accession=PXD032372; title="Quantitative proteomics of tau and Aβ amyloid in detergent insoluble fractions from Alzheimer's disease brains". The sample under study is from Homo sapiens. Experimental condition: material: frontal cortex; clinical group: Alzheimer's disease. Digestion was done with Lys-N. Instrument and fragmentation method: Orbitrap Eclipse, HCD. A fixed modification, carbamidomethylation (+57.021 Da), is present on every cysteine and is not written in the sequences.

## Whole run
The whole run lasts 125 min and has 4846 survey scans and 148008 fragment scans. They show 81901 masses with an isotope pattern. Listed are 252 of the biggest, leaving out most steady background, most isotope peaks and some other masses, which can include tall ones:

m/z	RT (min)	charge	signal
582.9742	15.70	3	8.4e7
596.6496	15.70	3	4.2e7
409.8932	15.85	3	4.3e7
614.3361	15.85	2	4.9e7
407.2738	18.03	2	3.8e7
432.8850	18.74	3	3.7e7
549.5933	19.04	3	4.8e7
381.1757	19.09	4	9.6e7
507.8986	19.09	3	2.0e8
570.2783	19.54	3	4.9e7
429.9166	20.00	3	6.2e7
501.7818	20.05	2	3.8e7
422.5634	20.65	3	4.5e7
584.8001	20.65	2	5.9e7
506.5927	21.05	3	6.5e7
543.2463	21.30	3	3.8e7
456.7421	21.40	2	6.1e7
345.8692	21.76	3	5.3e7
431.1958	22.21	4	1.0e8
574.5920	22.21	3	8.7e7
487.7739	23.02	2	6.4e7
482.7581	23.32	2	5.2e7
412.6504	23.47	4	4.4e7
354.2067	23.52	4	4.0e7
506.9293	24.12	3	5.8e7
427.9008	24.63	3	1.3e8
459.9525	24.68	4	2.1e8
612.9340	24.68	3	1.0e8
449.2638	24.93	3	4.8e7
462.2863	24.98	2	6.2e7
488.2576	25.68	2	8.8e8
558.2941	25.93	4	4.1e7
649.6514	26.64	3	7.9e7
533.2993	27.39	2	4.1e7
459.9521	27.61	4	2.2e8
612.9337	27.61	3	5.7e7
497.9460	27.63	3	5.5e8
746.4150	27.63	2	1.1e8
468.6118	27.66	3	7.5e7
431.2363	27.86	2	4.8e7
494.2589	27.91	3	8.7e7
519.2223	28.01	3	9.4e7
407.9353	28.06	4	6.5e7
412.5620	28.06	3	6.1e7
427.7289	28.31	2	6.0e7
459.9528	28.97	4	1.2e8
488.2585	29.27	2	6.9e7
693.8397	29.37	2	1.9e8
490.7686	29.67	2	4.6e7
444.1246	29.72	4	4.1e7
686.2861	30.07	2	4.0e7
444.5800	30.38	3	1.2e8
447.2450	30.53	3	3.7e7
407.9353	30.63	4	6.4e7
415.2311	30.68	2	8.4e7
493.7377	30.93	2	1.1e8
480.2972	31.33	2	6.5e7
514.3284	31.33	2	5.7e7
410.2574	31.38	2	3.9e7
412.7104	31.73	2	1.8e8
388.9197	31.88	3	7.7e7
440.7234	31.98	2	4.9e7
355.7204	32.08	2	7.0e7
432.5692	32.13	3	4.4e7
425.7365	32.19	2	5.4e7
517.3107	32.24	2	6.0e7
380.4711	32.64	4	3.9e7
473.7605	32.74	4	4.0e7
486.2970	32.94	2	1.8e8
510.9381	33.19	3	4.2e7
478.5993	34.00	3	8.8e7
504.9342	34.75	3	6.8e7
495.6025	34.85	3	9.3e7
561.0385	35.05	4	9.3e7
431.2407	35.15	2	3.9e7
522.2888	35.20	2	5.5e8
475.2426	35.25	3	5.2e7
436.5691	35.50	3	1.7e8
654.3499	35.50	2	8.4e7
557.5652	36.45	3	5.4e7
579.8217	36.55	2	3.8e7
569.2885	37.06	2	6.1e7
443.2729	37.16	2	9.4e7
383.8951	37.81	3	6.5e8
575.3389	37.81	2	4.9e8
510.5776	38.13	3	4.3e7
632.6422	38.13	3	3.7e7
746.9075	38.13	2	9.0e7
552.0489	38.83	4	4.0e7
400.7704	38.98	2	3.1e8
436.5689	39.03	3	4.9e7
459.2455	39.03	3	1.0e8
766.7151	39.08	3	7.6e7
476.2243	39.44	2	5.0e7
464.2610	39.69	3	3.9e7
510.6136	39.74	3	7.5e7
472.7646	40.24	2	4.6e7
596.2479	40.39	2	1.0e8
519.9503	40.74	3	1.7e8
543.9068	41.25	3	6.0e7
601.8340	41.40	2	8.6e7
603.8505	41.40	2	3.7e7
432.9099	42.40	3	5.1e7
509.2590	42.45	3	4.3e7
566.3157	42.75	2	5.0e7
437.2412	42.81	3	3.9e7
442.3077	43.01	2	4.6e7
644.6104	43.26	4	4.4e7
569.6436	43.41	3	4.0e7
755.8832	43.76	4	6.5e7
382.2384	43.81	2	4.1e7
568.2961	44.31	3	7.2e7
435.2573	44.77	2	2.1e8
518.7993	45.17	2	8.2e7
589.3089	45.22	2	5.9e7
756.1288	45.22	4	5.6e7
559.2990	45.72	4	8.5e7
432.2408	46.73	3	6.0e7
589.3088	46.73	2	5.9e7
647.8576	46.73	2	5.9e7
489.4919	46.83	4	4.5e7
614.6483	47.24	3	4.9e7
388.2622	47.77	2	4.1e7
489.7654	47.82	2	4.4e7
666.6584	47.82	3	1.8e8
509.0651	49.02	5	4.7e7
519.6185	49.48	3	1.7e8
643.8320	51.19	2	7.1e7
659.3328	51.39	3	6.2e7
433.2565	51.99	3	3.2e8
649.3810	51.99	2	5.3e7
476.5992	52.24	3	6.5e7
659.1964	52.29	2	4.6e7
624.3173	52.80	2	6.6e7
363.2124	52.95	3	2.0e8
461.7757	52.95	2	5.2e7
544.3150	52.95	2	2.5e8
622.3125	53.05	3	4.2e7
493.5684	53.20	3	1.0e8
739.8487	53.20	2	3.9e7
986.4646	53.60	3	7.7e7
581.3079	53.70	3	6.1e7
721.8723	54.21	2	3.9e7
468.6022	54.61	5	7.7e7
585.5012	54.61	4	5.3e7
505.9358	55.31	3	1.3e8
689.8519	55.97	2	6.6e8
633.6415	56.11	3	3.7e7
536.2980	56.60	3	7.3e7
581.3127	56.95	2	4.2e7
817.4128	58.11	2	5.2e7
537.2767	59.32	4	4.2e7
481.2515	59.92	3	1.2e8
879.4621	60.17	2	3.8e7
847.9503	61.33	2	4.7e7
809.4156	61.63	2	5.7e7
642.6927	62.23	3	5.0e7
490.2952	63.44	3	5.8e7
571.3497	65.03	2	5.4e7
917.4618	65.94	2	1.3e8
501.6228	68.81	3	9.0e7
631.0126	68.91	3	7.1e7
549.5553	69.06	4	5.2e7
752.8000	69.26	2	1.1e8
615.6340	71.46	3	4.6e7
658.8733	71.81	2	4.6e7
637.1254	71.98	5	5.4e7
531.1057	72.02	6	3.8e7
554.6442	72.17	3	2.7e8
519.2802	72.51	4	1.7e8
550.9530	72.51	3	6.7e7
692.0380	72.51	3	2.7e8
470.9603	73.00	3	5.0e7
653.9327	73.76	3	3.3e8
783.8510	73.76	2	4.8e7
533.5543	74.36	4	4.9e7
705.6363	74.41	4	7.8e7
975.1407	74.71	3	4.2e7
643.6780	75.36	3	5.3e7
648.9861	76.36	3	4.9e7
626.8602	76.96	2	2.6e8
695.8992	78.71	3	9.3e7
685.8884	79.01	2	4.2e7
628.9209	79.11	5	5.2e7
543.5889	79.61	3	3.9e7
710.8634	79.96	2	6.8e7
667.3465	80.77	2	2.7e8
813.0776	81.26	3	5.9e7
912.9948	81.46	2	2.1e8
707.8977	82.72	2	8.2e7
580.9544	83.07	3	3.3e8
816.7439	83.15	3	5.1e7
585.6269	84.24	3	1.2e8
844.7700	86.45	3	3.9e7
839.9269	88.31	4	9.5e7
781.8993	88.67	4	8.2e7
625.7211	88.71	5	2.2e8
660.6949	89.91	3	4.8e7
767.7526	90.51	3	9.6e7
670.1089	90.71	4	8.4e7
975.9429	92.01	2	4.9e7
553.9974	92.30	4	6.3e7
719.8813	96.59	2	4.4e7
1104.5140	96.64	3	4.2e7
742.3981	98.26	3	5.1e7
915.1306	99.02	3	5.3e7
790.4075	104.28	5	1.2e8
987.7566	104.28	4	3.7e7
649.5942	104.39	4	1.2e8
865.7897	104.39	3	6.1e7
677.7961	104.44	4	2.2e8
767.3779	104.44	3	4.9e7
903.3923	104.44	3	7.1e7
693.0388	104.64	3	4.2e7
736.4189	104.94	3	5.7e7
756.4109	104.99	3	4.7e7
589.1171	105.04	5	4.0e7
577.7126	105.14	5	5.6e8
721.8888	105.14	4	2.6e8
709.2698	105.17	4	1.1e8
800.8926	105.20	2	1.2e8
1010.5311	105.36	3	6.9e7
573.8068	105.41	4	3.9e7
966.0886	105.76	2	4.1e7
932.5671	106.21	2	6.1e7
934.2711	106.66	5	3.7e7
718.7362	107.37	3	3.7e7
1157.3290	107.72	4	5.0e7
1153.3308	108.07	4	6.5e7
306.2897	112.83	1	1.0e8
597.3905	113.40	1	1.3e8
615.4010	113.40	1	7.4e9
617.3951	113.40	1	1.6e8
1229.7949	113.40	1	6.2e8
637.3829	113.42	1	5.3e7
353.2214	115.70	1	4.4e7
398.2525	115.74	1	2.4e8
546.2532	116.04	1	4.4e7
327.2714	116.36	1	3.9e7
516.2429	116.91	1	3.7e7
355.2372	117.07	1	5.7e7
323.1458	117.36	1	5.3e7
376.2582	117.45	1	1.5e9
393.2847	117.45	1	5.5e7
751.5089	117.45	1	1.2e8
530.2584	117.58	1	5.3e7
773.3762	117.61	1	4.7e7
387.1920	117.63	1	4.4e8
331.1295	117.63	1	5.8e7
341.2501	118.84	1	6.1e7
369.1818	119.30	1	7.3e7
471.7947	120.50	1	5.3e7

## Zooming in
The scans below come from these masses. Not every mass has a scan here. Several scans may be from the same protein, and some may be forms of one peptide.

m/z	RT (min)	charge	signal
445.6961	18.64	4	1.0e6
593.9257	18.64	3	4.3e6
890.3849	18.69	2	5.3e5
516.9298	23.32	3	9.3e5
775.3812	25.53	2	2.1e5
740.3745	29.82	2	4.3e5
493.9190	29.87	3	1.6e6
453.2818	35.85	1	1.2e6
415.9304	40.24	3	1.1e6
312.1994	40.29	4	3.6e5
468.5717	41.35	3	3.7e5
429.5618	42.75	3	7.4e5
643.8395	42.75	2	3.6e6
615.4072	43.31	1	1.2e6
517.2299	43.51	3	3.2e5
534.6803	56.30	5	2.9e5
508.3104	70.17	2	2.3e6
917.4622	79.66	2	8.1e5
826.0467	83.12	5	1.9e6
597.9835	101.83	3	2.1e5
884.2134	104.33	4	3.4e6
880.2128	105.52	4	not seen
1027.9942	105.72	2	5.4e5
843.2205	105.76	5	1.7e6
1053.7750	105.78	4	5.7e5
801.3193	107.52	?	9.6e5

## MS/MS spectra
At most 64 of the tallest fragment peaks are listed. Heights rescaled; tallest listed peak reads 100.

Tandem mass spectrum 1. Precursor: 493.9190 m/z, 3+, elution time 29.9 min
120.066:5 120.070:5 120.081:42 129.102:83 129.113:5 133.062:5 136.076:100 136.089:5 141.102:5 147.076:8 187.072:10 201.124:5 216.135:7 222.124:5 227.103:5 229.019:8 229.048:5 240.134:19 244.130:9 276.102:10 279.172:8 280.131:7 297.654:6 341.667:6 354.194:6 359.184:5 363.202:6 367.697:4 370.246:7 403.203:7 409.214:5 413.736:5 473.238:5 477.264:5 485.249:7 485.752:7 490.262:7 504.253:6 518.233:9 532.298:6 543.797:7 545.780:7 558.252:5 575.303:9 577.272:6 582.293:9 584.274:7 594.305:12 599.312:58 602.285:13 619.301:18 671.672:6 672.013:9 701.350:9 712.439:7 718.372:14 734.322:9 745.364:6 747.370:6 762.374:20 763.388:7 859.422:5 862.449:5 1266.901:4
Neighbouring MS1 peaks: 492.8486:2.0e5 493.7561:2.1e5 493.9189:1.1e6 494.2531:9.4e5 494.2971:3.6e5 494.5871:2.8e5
Proposed peptides:
1. KQINDYVEKGTQG - probable, 90%
Matched peaks: 136.076 is imm. Y | 599.312 is b5 | 120.081 is b2-H2O(2+) | 762.374 is b6 | 240.134 is b2-NH3 | 619.301 is y6 | 718.372 is y7 | 602.285 is y6-NH3 | 187.072 is y2-NH3 | 582.293 is b5-NH3 | 701.350 is y7-NH3 | 490.262 is y5 | 370.246 is b3 | 473.238 is y5-NH3

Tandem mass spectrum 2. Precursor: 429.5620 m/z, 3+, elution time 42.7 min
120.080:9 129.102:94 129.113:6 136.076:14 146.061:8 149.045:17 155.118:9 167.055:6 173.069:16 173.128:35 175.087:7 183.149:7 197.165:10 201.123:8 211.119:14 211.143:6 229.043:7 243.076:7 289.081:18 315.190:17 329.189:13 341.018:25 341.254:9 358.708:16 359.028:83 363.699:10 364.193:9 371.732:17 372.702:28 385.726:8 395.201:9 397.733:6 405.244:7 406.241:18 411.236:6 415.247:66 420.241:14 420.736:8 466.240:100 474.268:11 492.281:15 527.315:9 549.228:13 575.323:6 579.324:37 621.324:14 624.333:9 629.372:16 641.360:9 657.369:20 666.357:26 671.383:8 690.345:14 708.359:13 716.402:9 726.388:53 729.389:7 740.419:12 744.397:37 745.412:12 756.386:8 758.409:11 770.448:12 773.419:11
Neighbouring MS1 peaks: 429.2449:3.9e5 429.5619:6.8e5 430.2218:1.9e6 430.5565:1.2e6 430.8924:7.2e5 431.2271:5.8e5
Proposed peptides:
1. KLYSESLARYG - secure, 99%
Matched peaks: 466.240 is y4 | 579.324 is y5 | 666.357 is y6 | 492.281 is b4 | 690.345 is b6-H2O | 621.324 is b5 | 136.076 is imm. Y | 708.359 is b6 | 474.268 is b4-H2O | 395.201 is y3 | 129.113 is imm. R

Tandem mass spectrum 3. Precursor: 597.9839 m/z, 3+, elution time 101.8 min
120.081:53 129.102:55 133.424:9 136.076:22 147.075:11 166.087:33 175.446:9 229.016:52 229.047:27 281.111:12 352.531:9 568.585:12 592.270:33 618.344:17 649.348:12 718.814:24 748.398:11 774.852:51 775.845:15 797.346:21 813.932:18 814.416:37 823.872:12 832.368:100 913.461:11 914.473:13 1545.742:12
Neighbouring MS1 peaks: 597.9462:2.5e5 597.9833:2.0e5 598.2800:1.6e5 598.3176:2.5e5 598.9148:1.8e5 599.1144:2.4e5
Proposed peptides:
1. KMLLYTEVTRYLDF - probable, 90%
Matched peaks: 120.081 is imm. F | 814.416 is y6 | 166.087 is y1 | 136.076 is imm. Y | 813.932 is b13(2+) | 618.344 is b10(2+) | 281.111 is y2 | 913.461 is y7

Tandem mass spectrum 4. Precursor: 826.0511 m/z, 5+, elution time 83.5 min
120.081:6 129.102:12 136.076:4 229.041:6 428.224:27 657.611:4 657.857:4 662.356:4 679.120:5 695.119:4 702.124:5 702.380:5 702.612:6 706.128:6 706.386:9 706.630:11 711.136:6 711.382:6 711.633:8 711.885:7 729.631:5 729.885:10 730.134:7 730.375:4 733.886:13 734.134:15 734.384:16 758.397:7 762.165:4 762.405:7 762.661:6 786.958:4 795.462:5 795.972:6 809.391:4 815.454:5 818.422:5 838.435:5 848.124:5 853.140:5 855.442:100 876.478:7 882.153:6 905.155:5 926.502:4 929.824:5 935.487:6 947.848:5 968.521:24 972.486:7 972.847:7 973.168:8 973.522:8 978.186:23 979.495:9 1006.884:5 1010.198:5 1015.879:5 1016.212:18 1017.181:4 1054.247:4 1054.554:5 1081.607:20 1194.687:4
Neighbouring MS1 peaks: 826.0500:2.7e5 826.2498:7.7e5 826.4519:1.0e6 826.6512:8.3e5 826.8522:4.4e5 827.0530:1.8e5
Proposed peptides:
1. KAGQVIRIICILSHPIKNTNDANSCQIIIPQNQVNR - probable, 90%
Matched peaks: 855.442 is y7 | 428.224 is y7(2+) | 968.521 is y8 | 978.186 is b26(3+) | 1081.607 is y9 | 758.397 is y6 | 882.153 is b24(3+) | 935.487 is b25(3+) | 120.081 is b3-H2O(2+) | 795.462 is b14(2+) | 853.140 is b23(3+) | 1015.879 is b27(3+) | 786.958 is b14-NH3(2+) | 1194.687 is y10

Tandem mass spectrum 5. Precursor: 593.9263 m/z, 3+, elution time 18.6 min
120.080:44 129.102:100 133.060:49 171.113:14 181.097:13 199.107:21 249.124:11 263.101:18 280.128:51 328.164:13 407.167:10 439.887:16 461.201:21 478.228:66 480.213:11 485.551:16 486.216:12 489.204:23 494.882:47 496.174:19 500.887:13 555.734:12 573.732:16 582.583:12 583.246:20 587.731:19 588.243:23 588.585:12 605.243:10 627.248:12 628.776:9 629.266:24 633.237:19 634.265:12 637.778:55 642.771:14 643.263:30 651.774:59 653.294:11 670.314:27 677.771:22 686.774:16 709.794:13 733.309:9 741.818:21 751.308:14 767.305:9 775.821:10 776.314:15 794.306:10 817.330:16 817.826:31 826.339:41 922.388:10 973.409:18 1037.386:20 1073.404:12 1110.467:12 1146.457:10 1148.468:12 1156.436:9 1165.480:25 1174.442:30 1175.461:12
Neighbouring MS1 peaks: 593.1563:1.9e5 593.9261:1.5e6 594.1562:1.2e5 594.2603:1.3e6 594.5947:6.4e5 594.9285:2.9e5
Proposed peptides:
1. KTDTSHHDQDHPTFN - secure, 99%
Matched peaks: 478.228 is y4 | 651.774 is b11(2+) | 280.128 is y2 | 133.060 is y1 | 120.080 is imm. F | 826.339 is y14(2+) | 817.826 is y14-NH3(2+) | 643.263 is b11-NH3(2+) | 670.314 is b6 | 1165.480 is b10 | 588.243 is prec-NH3(3+) | 199.107 is internal-PT | 741.818 is b13-H2O(2+) | 461.201 is y4-NH3 | 583.246 is b10(2+) | 496.174 is internal-HDQD | 973.409 is y8 | 263.101 is y2-NH3 | 817.330 is y14-H2O(2+) | 642.771 is b11-H2O(2+) | 171.113 is internal-PT-CO | 181.097 is internal-PT-H2O | 709.794 is y12-NH3(2+) | 555.734 is y9(2+) | 1110.467 is y9 | 1148.468 is b10-NH3 | 249.124 is internal-TF | 653.294 is b6-NH3 | 922.388 is b8 | 775.821 is y13(2+) | 767.305 is y13-NH3(2+)

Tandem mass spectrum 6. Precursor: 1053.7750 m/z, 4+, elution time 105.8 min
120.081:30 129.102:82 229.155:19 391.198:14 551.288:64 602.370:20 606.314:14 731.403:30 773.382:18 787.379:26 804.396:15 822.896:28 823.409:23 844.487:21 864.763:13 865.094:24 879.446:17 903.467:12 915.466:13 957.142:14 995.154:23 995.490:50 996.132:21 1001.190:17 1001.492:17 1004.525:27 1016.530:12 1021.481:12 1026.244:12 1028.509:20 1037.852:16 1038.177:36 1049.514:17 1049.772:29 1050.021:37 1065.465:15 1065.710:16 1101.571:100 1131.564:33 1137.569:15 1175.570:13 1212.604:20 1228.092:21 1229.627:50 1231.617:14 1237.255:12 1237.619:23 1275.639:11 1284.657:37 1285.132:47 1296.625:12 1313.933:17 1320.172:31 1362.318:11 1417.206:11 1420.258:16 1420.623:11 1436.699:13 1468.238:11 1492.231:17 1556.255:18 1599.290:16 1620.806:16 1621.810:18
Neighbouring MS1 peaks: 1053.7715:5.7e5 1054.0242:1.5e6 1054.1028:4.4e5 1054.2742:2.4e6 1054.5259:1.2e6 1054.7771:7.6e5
Proposed peptides:
1. KFDLGQDVIDFTGHALALYRTDDYLDQPCLETVNRI - probable, 90%
Matched peaks: 1101.571 is y9 | 551.288 is y9(2+) | 1229.627 is y10 | 995.490 is b26(3+) iso1 | 1050.021 is prec-NH3(4+) iso2 | 1284.657 is y21(2+) | 1131.564 is b10 | 1320.172 is y22(2+) | 731.403 is y6 | 120.081 is imm. F | 1049.772 is prec-NH3(4+) iso1 | 822.896 is b15(2+) | 1004.525 is y8 | 787.379 is b14(2+) | 865.094 is b23(3+) iso1 | 995.154 is b26(3+) | 1228.092 is y20(2+) | 844.487 is y7 | 1212.604 is y10-NH3 | 602.370 is y5 | 1621.810 is y13 iso1 | 1556.255 is b27(2+) | 1049.514 is prec-NH3(4+) | 1492.231 is b26(2+) | 879.446 is b16(2+) | 1620.806 is y13 | 1037.852 is b27(3+) | 804.396 is b7 | 606.314 is y10-H2O(2+) | 391.198 is b3 | 1436.699 is b13 | 864.763 is b23(3+) | 1296.625 is b23(2+) | 903.467 is b8 | 1016.530 is b9 | 1417.206 is y24(2+) | 1275.639 is y21-H2O(2+)

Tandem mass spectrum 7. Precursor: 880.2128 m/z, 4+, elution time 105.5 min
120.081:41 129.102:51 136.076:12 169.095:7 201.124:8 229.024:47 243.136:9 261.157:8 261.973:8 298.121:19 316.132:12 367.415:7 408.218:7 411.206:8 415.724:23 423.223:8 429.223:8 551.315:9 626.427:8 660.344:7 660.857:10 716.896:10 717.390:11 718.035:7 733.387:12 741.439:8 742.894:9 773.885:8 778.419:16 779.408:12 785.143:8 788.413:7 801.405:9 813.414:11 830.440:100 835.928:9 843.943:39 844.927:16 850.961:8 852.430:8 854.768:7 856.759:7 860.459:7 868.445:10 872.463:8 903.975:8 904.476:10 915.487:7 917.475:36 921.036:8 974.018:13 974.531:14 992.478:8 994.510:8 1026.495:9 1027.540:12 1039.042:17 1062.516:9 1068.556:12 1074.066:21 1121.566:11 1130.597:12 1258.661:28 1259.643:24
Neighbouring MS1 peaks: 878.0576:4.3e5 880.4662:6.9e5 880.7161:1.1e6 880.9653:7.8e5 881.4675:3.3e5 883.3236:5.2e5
Proposed peptides:
1. KAVLTIDEKGTEAAGAMFLEAIPMSIPPEVKFN - probable, 90%
Matched peaks: 830.440 is y7 | 120.081 is imm. F | 843.943 is b17(2+) | 917.475 is b18(2+) | 1258.661 is y11 | 415.724 is y7(2+) | 1074.066 is b21(2+) | 298.121 is internal-PMS-H2O | 778.419 is b16(2+) | 974.018 is b19(2+) | 1130.597 is b22(2+) | 733.387 is y6 | 316.132 is internal-PMS | 813.414 is y7-NH3 | 551.315 is internal-PPEVK | 742.894 is b15(2+) | 243.136 is internal-LE | 626.427 is b6 | 201.124 is internal-SI | 423.223 is internal-PPEV | 261.157 is internal-FL | 741.439 is b7 | 408.218 is y3

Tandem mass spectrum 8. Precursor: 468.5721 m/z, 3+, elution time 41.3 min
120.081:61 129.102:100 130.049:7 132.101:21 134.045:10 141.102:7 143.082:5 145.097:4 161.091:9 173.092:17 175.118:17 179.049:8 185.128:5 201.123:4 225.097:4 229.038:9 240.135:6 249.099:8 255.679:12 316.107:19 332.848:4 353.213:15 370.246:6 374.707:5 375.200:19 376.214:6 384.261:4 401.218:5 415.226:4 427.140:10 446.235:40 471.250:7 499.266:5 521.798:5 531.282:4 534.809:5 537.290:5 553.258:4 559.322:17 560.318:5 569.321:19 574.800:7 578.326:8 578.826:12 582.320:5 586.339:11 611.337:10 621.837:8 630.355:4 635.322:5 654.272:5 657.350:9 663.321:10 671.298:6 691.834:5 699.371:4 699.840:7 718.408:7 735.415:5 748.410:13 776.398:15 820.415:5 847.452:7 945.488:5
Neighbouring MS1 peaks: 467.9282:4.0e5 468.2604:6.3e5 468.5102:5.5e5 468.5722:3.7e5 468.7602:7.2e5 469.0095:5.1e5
Proposed peptides:
1. KRLGMFNIQHC - secure, 99%
Matched peaks: 120.081 is imm. F | 375.200 is internal-FNI | 569.321 is b5-NH3 | 316.107 is y2 | 586.339 is b5 | 427.140 is y3-NH3 | 179.049 is y1 | 847.452 is b7 | 671.298 is y5 | 654.272 is y5-NH3 | 415.226 is b7-H2O(2+)

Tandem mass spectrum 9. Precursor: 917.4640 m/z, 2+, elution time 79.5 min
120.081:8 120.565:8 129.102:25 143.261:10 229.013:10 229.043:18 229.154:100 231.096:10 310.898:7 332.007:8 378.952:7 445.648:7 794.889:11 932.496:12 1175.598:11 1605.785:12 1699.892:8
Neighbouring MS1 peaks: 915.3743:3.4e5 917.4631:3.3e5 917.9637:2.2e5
Proposed peptides:
1. KVFSNGADLSGVTEEAPL - uncertain, 60%
2. something else - uncertain, 40%
Matched peaks: 229.154 is y2 | 1605.785 is b16 | 932.496 is b9 | 1175.598 is b12 | 794.889 is b16-NH3(2+) | 231.096 is internal-TE | 120.081 is imm. F

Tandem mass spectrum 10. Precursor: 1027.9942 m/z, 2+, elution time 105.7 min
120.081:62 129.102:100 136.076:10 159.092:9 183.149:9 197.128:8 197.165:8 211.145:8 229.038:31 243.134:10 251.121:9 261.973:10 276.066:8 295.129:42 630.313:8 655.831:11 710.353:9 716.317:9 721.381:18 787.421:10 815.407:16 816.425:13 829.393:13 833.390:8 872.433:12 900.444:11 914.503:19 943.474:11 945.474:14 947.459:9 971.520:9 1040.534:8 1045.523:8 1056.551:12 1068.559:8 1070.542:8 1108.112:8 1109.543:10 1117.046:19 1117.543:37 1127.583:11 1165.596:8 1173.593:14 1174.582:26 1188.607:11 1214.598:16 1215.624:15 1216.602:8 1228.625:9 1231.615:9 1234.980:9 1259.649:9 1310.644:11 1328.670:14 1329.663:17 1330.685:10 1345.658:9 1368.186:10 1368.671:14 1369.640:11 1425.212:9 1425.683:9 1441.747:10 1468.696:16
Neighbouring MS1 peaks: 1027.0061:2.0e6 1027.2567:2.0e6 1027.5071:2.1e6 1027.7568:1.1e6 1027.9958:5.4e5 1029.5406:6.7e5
Proposed peptides:
1. KVPSTETEALASNLMGMFE - probable, 90%
Matched peaks: 120.081 is imm. F | 295.129 is y2 | 721.381 is b14(2+) | 1329.663 is b13 iso1 | 815.407 is b16(2+) | 945.474 is b18-H2O(2+) | 1328.670 is b13 | 1056.551 is b10 | 872.433 is b8 | 943.474 is b9 | 1310.644 is b13-H2O | 1127.583 is b11 | 655.831 is b13-H2O(2+) | 1441.747 is b14 | 211.145 is b2-NH3

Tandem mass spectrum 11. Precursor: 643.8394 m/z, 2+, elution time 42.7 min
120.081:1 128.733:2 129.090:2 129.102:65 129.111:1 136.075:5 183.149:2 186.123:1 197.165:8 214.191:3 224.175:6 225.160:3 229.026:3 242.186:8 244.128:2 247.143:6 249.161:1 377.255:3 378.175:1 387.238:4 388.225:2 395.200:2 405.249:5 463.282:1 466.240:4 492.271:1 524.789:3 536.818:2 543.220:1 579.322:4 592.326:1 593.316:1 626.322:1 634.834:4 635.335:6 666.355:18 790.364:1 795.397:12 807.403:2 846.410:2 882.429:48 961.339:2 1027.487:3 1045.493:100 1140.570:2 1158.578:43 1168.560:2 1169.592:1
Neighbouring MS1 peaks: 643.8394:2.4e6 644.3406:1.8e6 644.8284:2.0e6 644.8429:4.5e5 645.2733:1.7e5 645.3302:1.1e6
The same neutral mass as scan 2, in a different charge state and at about the same time. Shared peaks include scan 2's y3, y4, y5 and y6.
Proposed peptides:
1. KLYSESLARYG - secure, 99%
Matched peaks: 1045.493 is y9 | 882.429 is y8 | 1158.578 is y10 | 666.355 is y6 | 795.397 is y7 | 242.186 is b2 | 224.175 is b2-H2O | 635.335 is prec-H2O(2+) iso1 | 405.249 is b3 | 136.075 is imm. Y | 579.322 is y5 | 634.834 is prec-H2O(2+) | 387.238 is b3-H2O | 466.240 is y4 | 1027.487 is y9-H2O | 214.191 is a2 | 524.789 is b9(2+) | 225.160 is b2-NH3 | 377.255 is a3 | 1140.570 is y10-H2O | 395.200 is y3 | 388.225 is b3-NH3 | 378.175 is y3-NH3 | 129.111 is imm. R

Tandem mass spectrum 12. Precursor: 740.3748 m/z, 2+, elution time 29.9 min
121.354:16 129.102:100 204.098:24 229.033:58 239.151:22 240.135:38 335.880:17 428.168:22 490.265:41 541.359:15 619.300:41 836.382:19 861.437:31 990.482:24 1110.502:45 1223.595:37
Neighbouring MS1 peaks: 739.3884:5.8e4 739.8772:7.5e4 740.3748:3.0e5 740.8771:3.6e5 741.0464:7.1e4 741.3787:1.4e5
Proposed peptides:
1. KQINDYVEKGTQG - probable, 90%
Matched peaks: 1110.502 is y10 | 490.265 is y5 | 619.300 is y6 | 240.135 is b2-NH3 | 1223.595 is y11 | 861.437 is b7 | 990.482 is b8 | 204.098 is y2 | 239.151 is b2-H2O

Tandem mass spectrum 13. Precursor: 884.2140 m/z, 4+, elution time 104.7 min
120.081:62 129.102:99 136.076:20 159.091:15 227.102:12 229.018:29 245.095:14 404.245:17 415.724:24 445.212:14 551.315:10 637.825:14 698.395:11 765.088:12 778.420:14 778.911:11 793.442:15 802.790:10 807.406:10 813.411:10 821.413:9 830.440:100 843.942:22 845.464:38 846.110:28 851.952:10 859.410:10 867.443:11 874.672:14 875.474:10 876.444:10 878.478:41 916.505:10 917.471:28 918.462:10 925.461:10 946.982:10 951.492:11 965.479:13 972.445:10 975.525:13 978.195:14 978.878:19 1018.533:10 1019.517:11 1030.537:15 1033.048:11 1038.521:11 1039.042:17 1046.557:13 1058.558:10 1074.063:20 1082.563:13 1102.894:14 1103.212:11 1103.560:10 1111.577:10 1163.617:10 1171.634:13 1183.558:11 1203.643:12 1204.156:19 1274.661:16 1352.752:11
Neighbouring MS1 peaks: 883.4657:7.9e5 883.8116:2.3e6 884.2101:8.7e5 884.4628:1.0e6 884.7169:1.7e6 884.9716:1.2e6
Compared with scan 7, the neutral mass is about 16.00 Da heavier. Shared peaks include that scan's b16(2+), b17(2+), b18(2+), b21(2+), y7 and y7(2+). Moved by the same mass: scan 7's y11 to 1274.661.
Proposed peptides:
1. KAVLTIDEKGTEAAGAMFLEAIPM(ox)SIPPEVKFN - probable, 90%
Matched peaks: 830.440 is y7 | 120.081 is imm. F | 917.471 is b18(2+) | 415.724 is y7(2+) | 843.942 is b17(2+) | 1074.063 is b21(2+) | 1274.661 is y11 | 1030.537 is y9 | 445.212 is internal-IPM(ox)S | 778.420 is b16(2+) | 637.825 is y11(2+) | 1038.521 is b20(2+) | 813.411 is y7-NH3 | 551.315 is internal-PPEVK

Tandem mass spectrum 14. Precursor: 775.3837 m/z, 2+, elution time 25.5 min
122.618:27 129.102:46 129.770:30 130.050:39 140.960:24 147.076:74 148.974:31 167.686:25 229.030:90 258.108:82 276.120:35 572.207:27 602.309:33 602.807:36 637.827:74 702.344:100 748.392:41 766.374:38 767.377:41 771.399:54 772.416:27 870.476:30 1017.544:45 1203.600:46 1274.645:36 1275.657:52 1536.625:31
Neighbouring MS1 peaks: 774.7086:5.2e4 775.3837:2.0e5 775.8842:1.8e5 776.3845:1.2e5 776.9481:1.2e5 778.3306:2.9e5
Proposed peptides:
1. KRKQN(deam)DVFGEAEQ - favoured, 80%
2. KRKQ(deam)NDVFGEAEQ - outside chance, 15%
Localization is not certain.
Matched peaks for the first candidate: 702.344 is b12(2+) | 258.108 is y2-H2O | 637.827 is b11(2+) | 147.076 is y1 | 771.399 is b6 | 1275.657 is b11 iso1 | 1203.600 is b10 | 1017.544 is b8 | 130.050 is y1-NH3 | 766.374 is prec-H2O(2+) | 602.807 is b10(2+) iso1 | 1274.645 is b11 | 276.120 is y2 | 602.309 is b10(2+) | 870.476 is b7

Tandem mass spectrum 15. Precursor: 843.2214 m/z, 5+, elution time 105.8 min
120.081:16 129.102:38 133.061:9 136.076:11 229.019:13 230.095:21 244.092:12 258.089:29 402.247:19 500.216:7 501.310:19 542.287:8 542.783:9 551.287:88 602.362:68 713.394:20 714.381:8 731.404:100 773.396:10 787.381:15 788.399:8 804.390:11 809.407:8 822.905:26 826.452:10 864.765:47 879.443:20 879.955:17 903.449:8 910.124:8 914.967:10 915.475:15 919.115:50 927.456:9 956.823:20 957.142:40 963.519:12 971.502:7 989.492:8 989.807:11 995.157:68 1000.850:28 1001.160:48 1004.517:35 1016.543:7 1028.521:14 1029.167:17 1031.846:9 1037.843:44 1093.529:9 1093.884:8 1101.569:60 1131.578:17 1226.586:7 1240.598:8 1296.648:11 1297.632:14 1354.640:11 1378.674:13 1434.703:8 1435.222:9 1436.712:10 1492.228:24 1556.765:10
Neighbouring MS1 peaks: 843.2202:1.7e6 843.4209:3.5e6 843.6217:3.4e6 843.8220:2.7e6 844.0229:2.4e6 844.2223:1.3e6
The same neutral mass as scan 6, at another charge and at about the same time. The peaks in common include scan 6's b26(2+), b26(3+), b27(3+), y5, y6, y8, y9 and y9(2+).
Proposed peptides:
1. KFDLGQDVIDFTGHALALYRTDDYLDQPCLETVNRI - secure, 99%
Matched peaks: 731.404 is y6 | 551.287 is y9(2+) | 995.157 is b26(3+) | 602.362 is y5 | 1101.569 is y9 | 919.115 is b24(3+) | 864.765 is b23(3+) | 1037.843 is b27(3+) | 1004.517 is y8 | 258.089 is internal-PC | 822.905 is b15(2+) | 1492.228 is b26(2+) | 230.095 is internal-PC-CO | 956.823 is b25(3+) | 879.443 is b16(2+) | 713.394 is y6-H2O | 501.310 is y4 | 402.247 is y3 | 1131.578 is b10 | 120.081 is imm. F | 787.381 is b14(2+) | 915.475 is b17(2+) iso1 | 244.092 is internal-QD | 136.076 is imm. Y | 804.390 is b7 | 1296.648 is b23(2+) | 914.967 is b17(2+) | 1436.712 is b13 | 1556.765 is b14-NH3 | 542.783 is y9-NH3(2+) | 1434.703 is b25(2+) | 542.287 is y9-H2O(2+) | 903.449 is b8 | 714.381 is y6-NH3 | 500.216 is internal-PCLE | 971.502 is b18(2+) | 1016.543 is b9

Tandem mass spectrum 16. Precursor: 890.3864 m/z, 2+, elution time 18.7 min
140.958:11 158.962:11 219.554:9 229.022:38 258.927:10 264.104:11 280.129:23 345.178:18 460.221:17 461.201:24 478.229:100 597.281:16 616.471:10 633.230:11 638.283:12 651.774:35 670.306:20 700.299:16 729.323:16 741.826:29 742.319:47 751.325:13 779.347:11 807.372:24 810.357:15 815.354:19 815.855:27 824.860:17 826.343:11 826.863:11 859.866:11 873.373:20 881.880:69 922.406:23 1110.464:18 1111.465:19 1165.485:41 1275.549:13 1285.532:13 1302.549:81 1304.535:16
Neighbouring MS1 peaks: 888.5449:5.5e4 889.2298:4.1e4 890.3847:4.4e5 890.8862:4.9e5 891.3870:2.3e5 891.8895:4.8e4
The same neutral mass as scan 5, in a different charge state and at about the same time. The peaks in common include that scan's b6, b8, b10, b11(2+), y2, y4, y9 and y14(2+).
Proposed peptides:
1. KTDTSHHDQDHPTFN - secure, 99%
Matched peaks: 478.229 is y4 | 1302.549 is b11 | 881.880 is prec-NH3(2+) | 742.319 is b13-NH3(2+) | 1165.485 is b10 | 651.774 is b11(2+) | 741.826 is b13-H2O(2+) | 815.855 is b14-NH3(2+) | 807.372 is b7 | 461.201 is y4-NH3 | 280.129 is y2 | 922.406 is b8 | 670.306 is b6 | 1111.465 is y9 iso1 | 815.354 is b14-H2O(2+) | 1110.464 is y9 | 345.178 is b3 | 460.221 is y4-H2O | 597.281 is y5-H2O | 700.299 is b12(2+) | 1285.532 is b11-NH3 | 826.343 is y14(2+)

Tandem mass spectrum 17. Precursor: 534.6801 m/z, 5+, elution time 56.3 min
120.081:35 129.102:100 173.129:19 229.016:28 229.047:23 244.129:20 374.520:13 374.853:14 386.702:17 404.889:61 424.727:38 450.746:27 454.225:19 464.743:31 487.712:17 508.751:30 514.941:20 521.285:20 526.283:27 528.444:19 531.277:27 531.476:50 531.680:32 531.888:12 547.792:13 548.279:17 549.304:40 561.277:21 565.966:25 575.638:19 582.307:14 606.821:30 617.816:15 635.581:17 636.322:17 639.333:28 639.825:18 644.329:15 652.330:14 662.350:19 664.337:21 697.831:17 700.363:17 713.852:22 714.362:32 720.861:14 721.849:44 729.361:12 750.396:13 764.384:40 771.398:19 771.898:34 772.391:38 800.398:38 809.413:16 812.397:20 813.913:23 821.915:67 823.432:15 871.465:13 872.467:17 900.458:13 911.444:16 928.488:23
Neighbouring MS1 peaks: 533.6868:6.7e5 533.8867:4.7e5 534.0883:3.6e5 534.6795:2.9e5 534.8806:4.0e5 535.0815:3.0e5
Proposed peptides:
1. KLDRSGDGVVTVDDLRGVYSGRAHP - probable, 90%
Matched peaks: 821.915 is y15(2+) | 404.889 is y11(3+) | 531.476 is prec-NH3(5+) iso1 | 721.849 is y13(2+) | 772.391 is b7 | 771.898 is y14(2+) iso1 | 531.680 is prec-NH3(5+) iso2 | 464.743 is b9(2+) | 606.821 is y11(2+) | 531.277 is prec-NH3(5+) | 928.488 is b9 | 664.337 is y12(2+) | 812.397 is b8-NH3 | 771.398 is y14(2+) | 386.702 is b7(2+) | 548.279 is y15(3+) | 911.444 is b9-NH3 | 720.861 is b14-NH3(2+) | 871.465 is y16(2+) | 729.361 is b14(2+)

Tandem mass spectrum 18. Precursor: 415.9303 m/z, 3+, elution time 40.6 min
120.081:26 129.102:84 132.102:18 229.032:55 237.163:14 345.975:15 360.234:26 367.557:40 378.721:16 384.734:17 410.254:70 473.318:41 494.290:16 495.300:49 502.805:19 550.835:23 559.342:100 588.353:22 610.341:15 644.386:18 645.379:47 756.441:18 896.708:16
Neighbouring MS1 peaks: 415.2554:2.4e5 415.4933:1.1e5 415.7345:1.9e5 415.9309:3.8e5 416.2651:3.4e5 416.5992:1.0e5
Proposed peptides:
1. KIRIFDLGRK - secure, 99%
Matched peaks: 559.342 is y9(2+) | 129.102 is y1-H2O | 410.254 is prec-NH3(3+) | 473.318 is y4 | 360.234 is y3 | 120.081 is imm. F | 550.835 is y9-NH3(2+) | 588.353 is y5 | 502.805 is y8(2+) | 756.441 is b6-NH3 | 378.721 is b6-NH3(2+) | 494.290 is y8-NH3(2+) | 237.163 is y4(2+)

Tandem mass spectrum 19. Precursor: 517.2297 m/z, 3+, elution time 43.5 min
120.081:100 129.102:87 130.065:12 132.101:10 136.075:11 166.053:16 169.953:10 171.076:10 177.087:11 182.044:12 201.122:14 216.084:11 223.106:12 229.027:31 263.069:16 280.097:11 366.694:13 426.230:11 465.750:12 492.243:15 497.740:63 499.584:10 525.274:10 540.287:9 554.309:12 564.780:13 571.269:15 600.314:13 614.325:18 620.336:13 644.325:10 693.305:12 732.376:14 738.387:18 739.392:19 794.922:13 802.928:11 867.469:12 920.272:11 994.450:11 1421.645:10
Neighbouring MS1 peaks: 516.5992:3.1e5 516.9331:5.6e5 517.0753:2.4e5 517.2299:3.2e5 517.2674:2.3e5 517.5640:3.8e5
Proposed peptides:
1. KRM(ox)AGTAFDFENM(ox) - probable, 90%
Matched peaks: 120.081 is imm. F | 497.740 is b9(2+) | 166.053 is y1 | 263.069 is y2-NH3 | 571.269 is b10(2+) | 732.376 is b7 | 366.694 is b7(2+) | 280.097 is y2 | 644.325 is b6-NH3

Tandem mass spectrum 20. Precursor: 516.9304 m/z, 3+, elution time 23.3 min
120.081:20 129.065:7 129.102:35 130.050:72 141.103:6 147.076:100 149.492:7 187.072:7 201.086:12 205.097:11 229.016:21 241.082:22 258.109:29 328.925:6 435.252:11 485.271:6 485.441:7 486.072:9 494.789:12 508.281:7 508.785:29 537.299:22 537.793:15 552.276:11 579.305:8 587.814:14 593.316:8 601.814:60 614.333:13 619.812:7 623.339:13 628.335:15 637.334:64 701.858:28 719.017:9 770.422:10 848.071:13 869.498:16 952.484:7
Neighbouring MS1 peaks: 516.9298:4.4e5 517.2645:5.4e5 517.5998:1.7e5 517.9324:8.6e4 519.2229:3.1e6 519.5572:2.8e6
Proposed peptides:
1. KRKQNDVFGEAEQ - secure, 99%
Matched peaks: 147.076 is y1 | 130.050 is y1-NH3 | 637.334 is b11(2+) | 601.814 is b10(2+) | 508.785 is b8(2+) | 258.109 is y2-H2O | 701.858 is b12(2+) | 537.299 is b9(2+) | 120.081 is imm. F | 869.498 is b7 | 628.335 is b11-H2O(2+) | 201.086 is internal-EA | 435.252 is b7(2+) | 205.097 is internal-FG | 770.422 is b6 | 129.065 is y1-H2O | 187.072 is internal-GE

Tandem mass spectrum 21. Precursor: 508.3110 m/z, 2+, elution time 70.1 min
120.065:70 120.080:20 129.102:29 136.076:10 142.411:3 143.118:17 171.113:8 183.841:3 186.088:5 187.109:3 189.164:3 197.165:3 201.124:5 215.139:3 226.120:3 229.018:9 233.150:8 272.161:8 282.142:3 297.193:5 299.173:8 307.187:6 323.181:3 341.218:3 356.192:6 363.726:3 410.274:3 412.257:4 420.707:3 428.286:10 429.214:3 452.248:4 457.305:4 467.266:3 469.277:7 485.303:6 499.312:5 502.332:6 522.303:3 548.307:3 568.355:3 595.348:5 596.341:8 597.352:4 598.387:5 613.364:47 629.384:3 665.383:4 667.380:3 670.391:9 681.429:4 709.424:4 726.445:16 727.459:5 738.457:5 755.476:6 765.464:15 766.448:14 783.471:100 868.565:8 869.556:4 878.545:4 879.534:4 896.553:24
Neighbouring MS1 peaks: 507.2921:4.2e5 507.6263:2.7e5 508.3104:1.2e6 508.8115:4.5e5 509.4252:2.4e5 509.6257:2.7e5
Proposed peptides:
1. KSVLGQLGIT - secure, 99%
Matched peaks: 783.471 is b8 | 120.065 is y1 | 613.364 is b6 | 896.553 is b9 | 143.118 is internal-LG-CO | 726.445 is b7 | 765.464 is b8-H2O | 766.448 is b8-NH3 | 428.286 is b4 | 596.341 is b6-NH3 | 272.161 is y3-H2O | 233.150 is y2 | 299.173 is internal-LGQ | 868.565 is a9 | 171.113 is internal-LG | 307.187 is b6(2+) | 755.476 is a8 | 485.303 is b5 | 356.192 is internal-GQLG | 499.312 is prec-H2O(2+) | 186.088 is internal-GQ | 297.193 is b3-H2O | 595.348 is b6-H2O | 709.424 is b7-NH3 | 879.534 is b9-NH3 | 878.545 is b9-H2O | 412.257 is internal-LGQL | 215.139 is y2-H2O | 363.726 is b7(2+) | 410.274 is b4-H2O | 187.109 is internal-SV

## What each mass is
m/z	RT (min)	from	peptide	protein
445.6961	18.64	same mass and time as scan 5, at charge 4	KTDTSHHDQDHPTFN	SERPINA1
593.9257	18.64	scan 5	KTDTSHHDQDHPTFN	SERPINA1
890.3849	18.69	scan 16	KTDTSHHDQDHPTFN	SERPINA1
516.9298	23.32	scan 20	KRKQNDVFGEAEQ	GDI1
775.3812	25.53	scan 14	KRKQN(deam)DVFGEAEQ (site uncertain)	GDI1
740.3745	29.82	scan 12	KQINDYVEKGTQG	SERPINA1
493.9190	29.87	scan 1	KQINDYVEKGTQG	SERPINA1
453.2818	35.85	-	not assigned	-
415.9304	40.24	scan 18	KIRIFDLGRK	RPL10 (or a close relative)
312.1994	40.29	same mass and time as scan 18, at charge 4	KIRIFDLGRK	RPL10 (or a close relative)
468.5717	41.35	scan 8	KRLGMFNIQHC	SERPINA1
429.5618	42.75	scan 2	KLYSESLARYG	GDI1 (or a close relative)
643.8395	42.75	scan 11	KLYSESLARYG	GDI1 (or a close relative)
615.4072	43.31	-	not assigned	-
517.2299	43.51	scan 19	KRM(ox)AGTAFDFENM(ox)	GDI1
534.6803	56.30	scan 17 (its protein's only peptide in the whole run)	KLDRSGDGVVTVDDLRGVYSGRAHP	CAPS (rests on one peptide)
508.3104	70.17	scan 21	KSVLGQLGIT	SERPINA1
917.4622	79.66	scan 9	KVFSNGADLSGVTEEAPL (uncertain)	SERPINA1, if the peptide is right
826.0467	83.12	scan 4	KAGQVIRIICILSHPIKNTNDANSCQIIIPQNQVNR	GDI1
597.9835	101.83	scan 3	KMLLYTEVTRYLDF	GDI1 (or a close relative)
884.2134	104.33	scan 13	KAVLTIDEKGTEAAGAMFLEAIPM(ox)SIPPEVKFN	SERPINA1
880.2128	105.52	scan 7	KAVLTIDEKGTEAAGAMFLEAIPMSIPPEVKFN	SERPINA1
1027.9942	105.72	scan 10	KVPSTETEALASNLMGMFE	GDI1
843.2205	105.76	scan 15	KFDLGQDVIDFTGHALALYRTDDYLDQPCLETVNRI	GDI1
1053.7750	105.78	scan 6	KFDLGQDVIDFTGHALALYRTDDYLDQPCLETVNRI	GDI1
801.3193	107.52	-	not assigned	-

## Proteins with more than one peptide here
- Scans 1, 5, 7, 8, 12, 13, 16 and 21: 5 peptides of Alpha-1-antitrypsin (SERPINA1, P01009). These scans cover residues 34-48, 179-191, 246-256, 324-333 and 359-391 of its 418 residues. Scan 9 may belong here too.
- Scans 2, 3, 4, 6, 10, 11, 14, 15, 19 and 20: 7 peptides of Rab GDP dissociation inhibitor alpha (GDI1, P31150). These scans cover residues 89-102, 118-136, 174-220, 293-328 and 422-447 of its 447 residues. 2 of the peptides could also come from a close relative.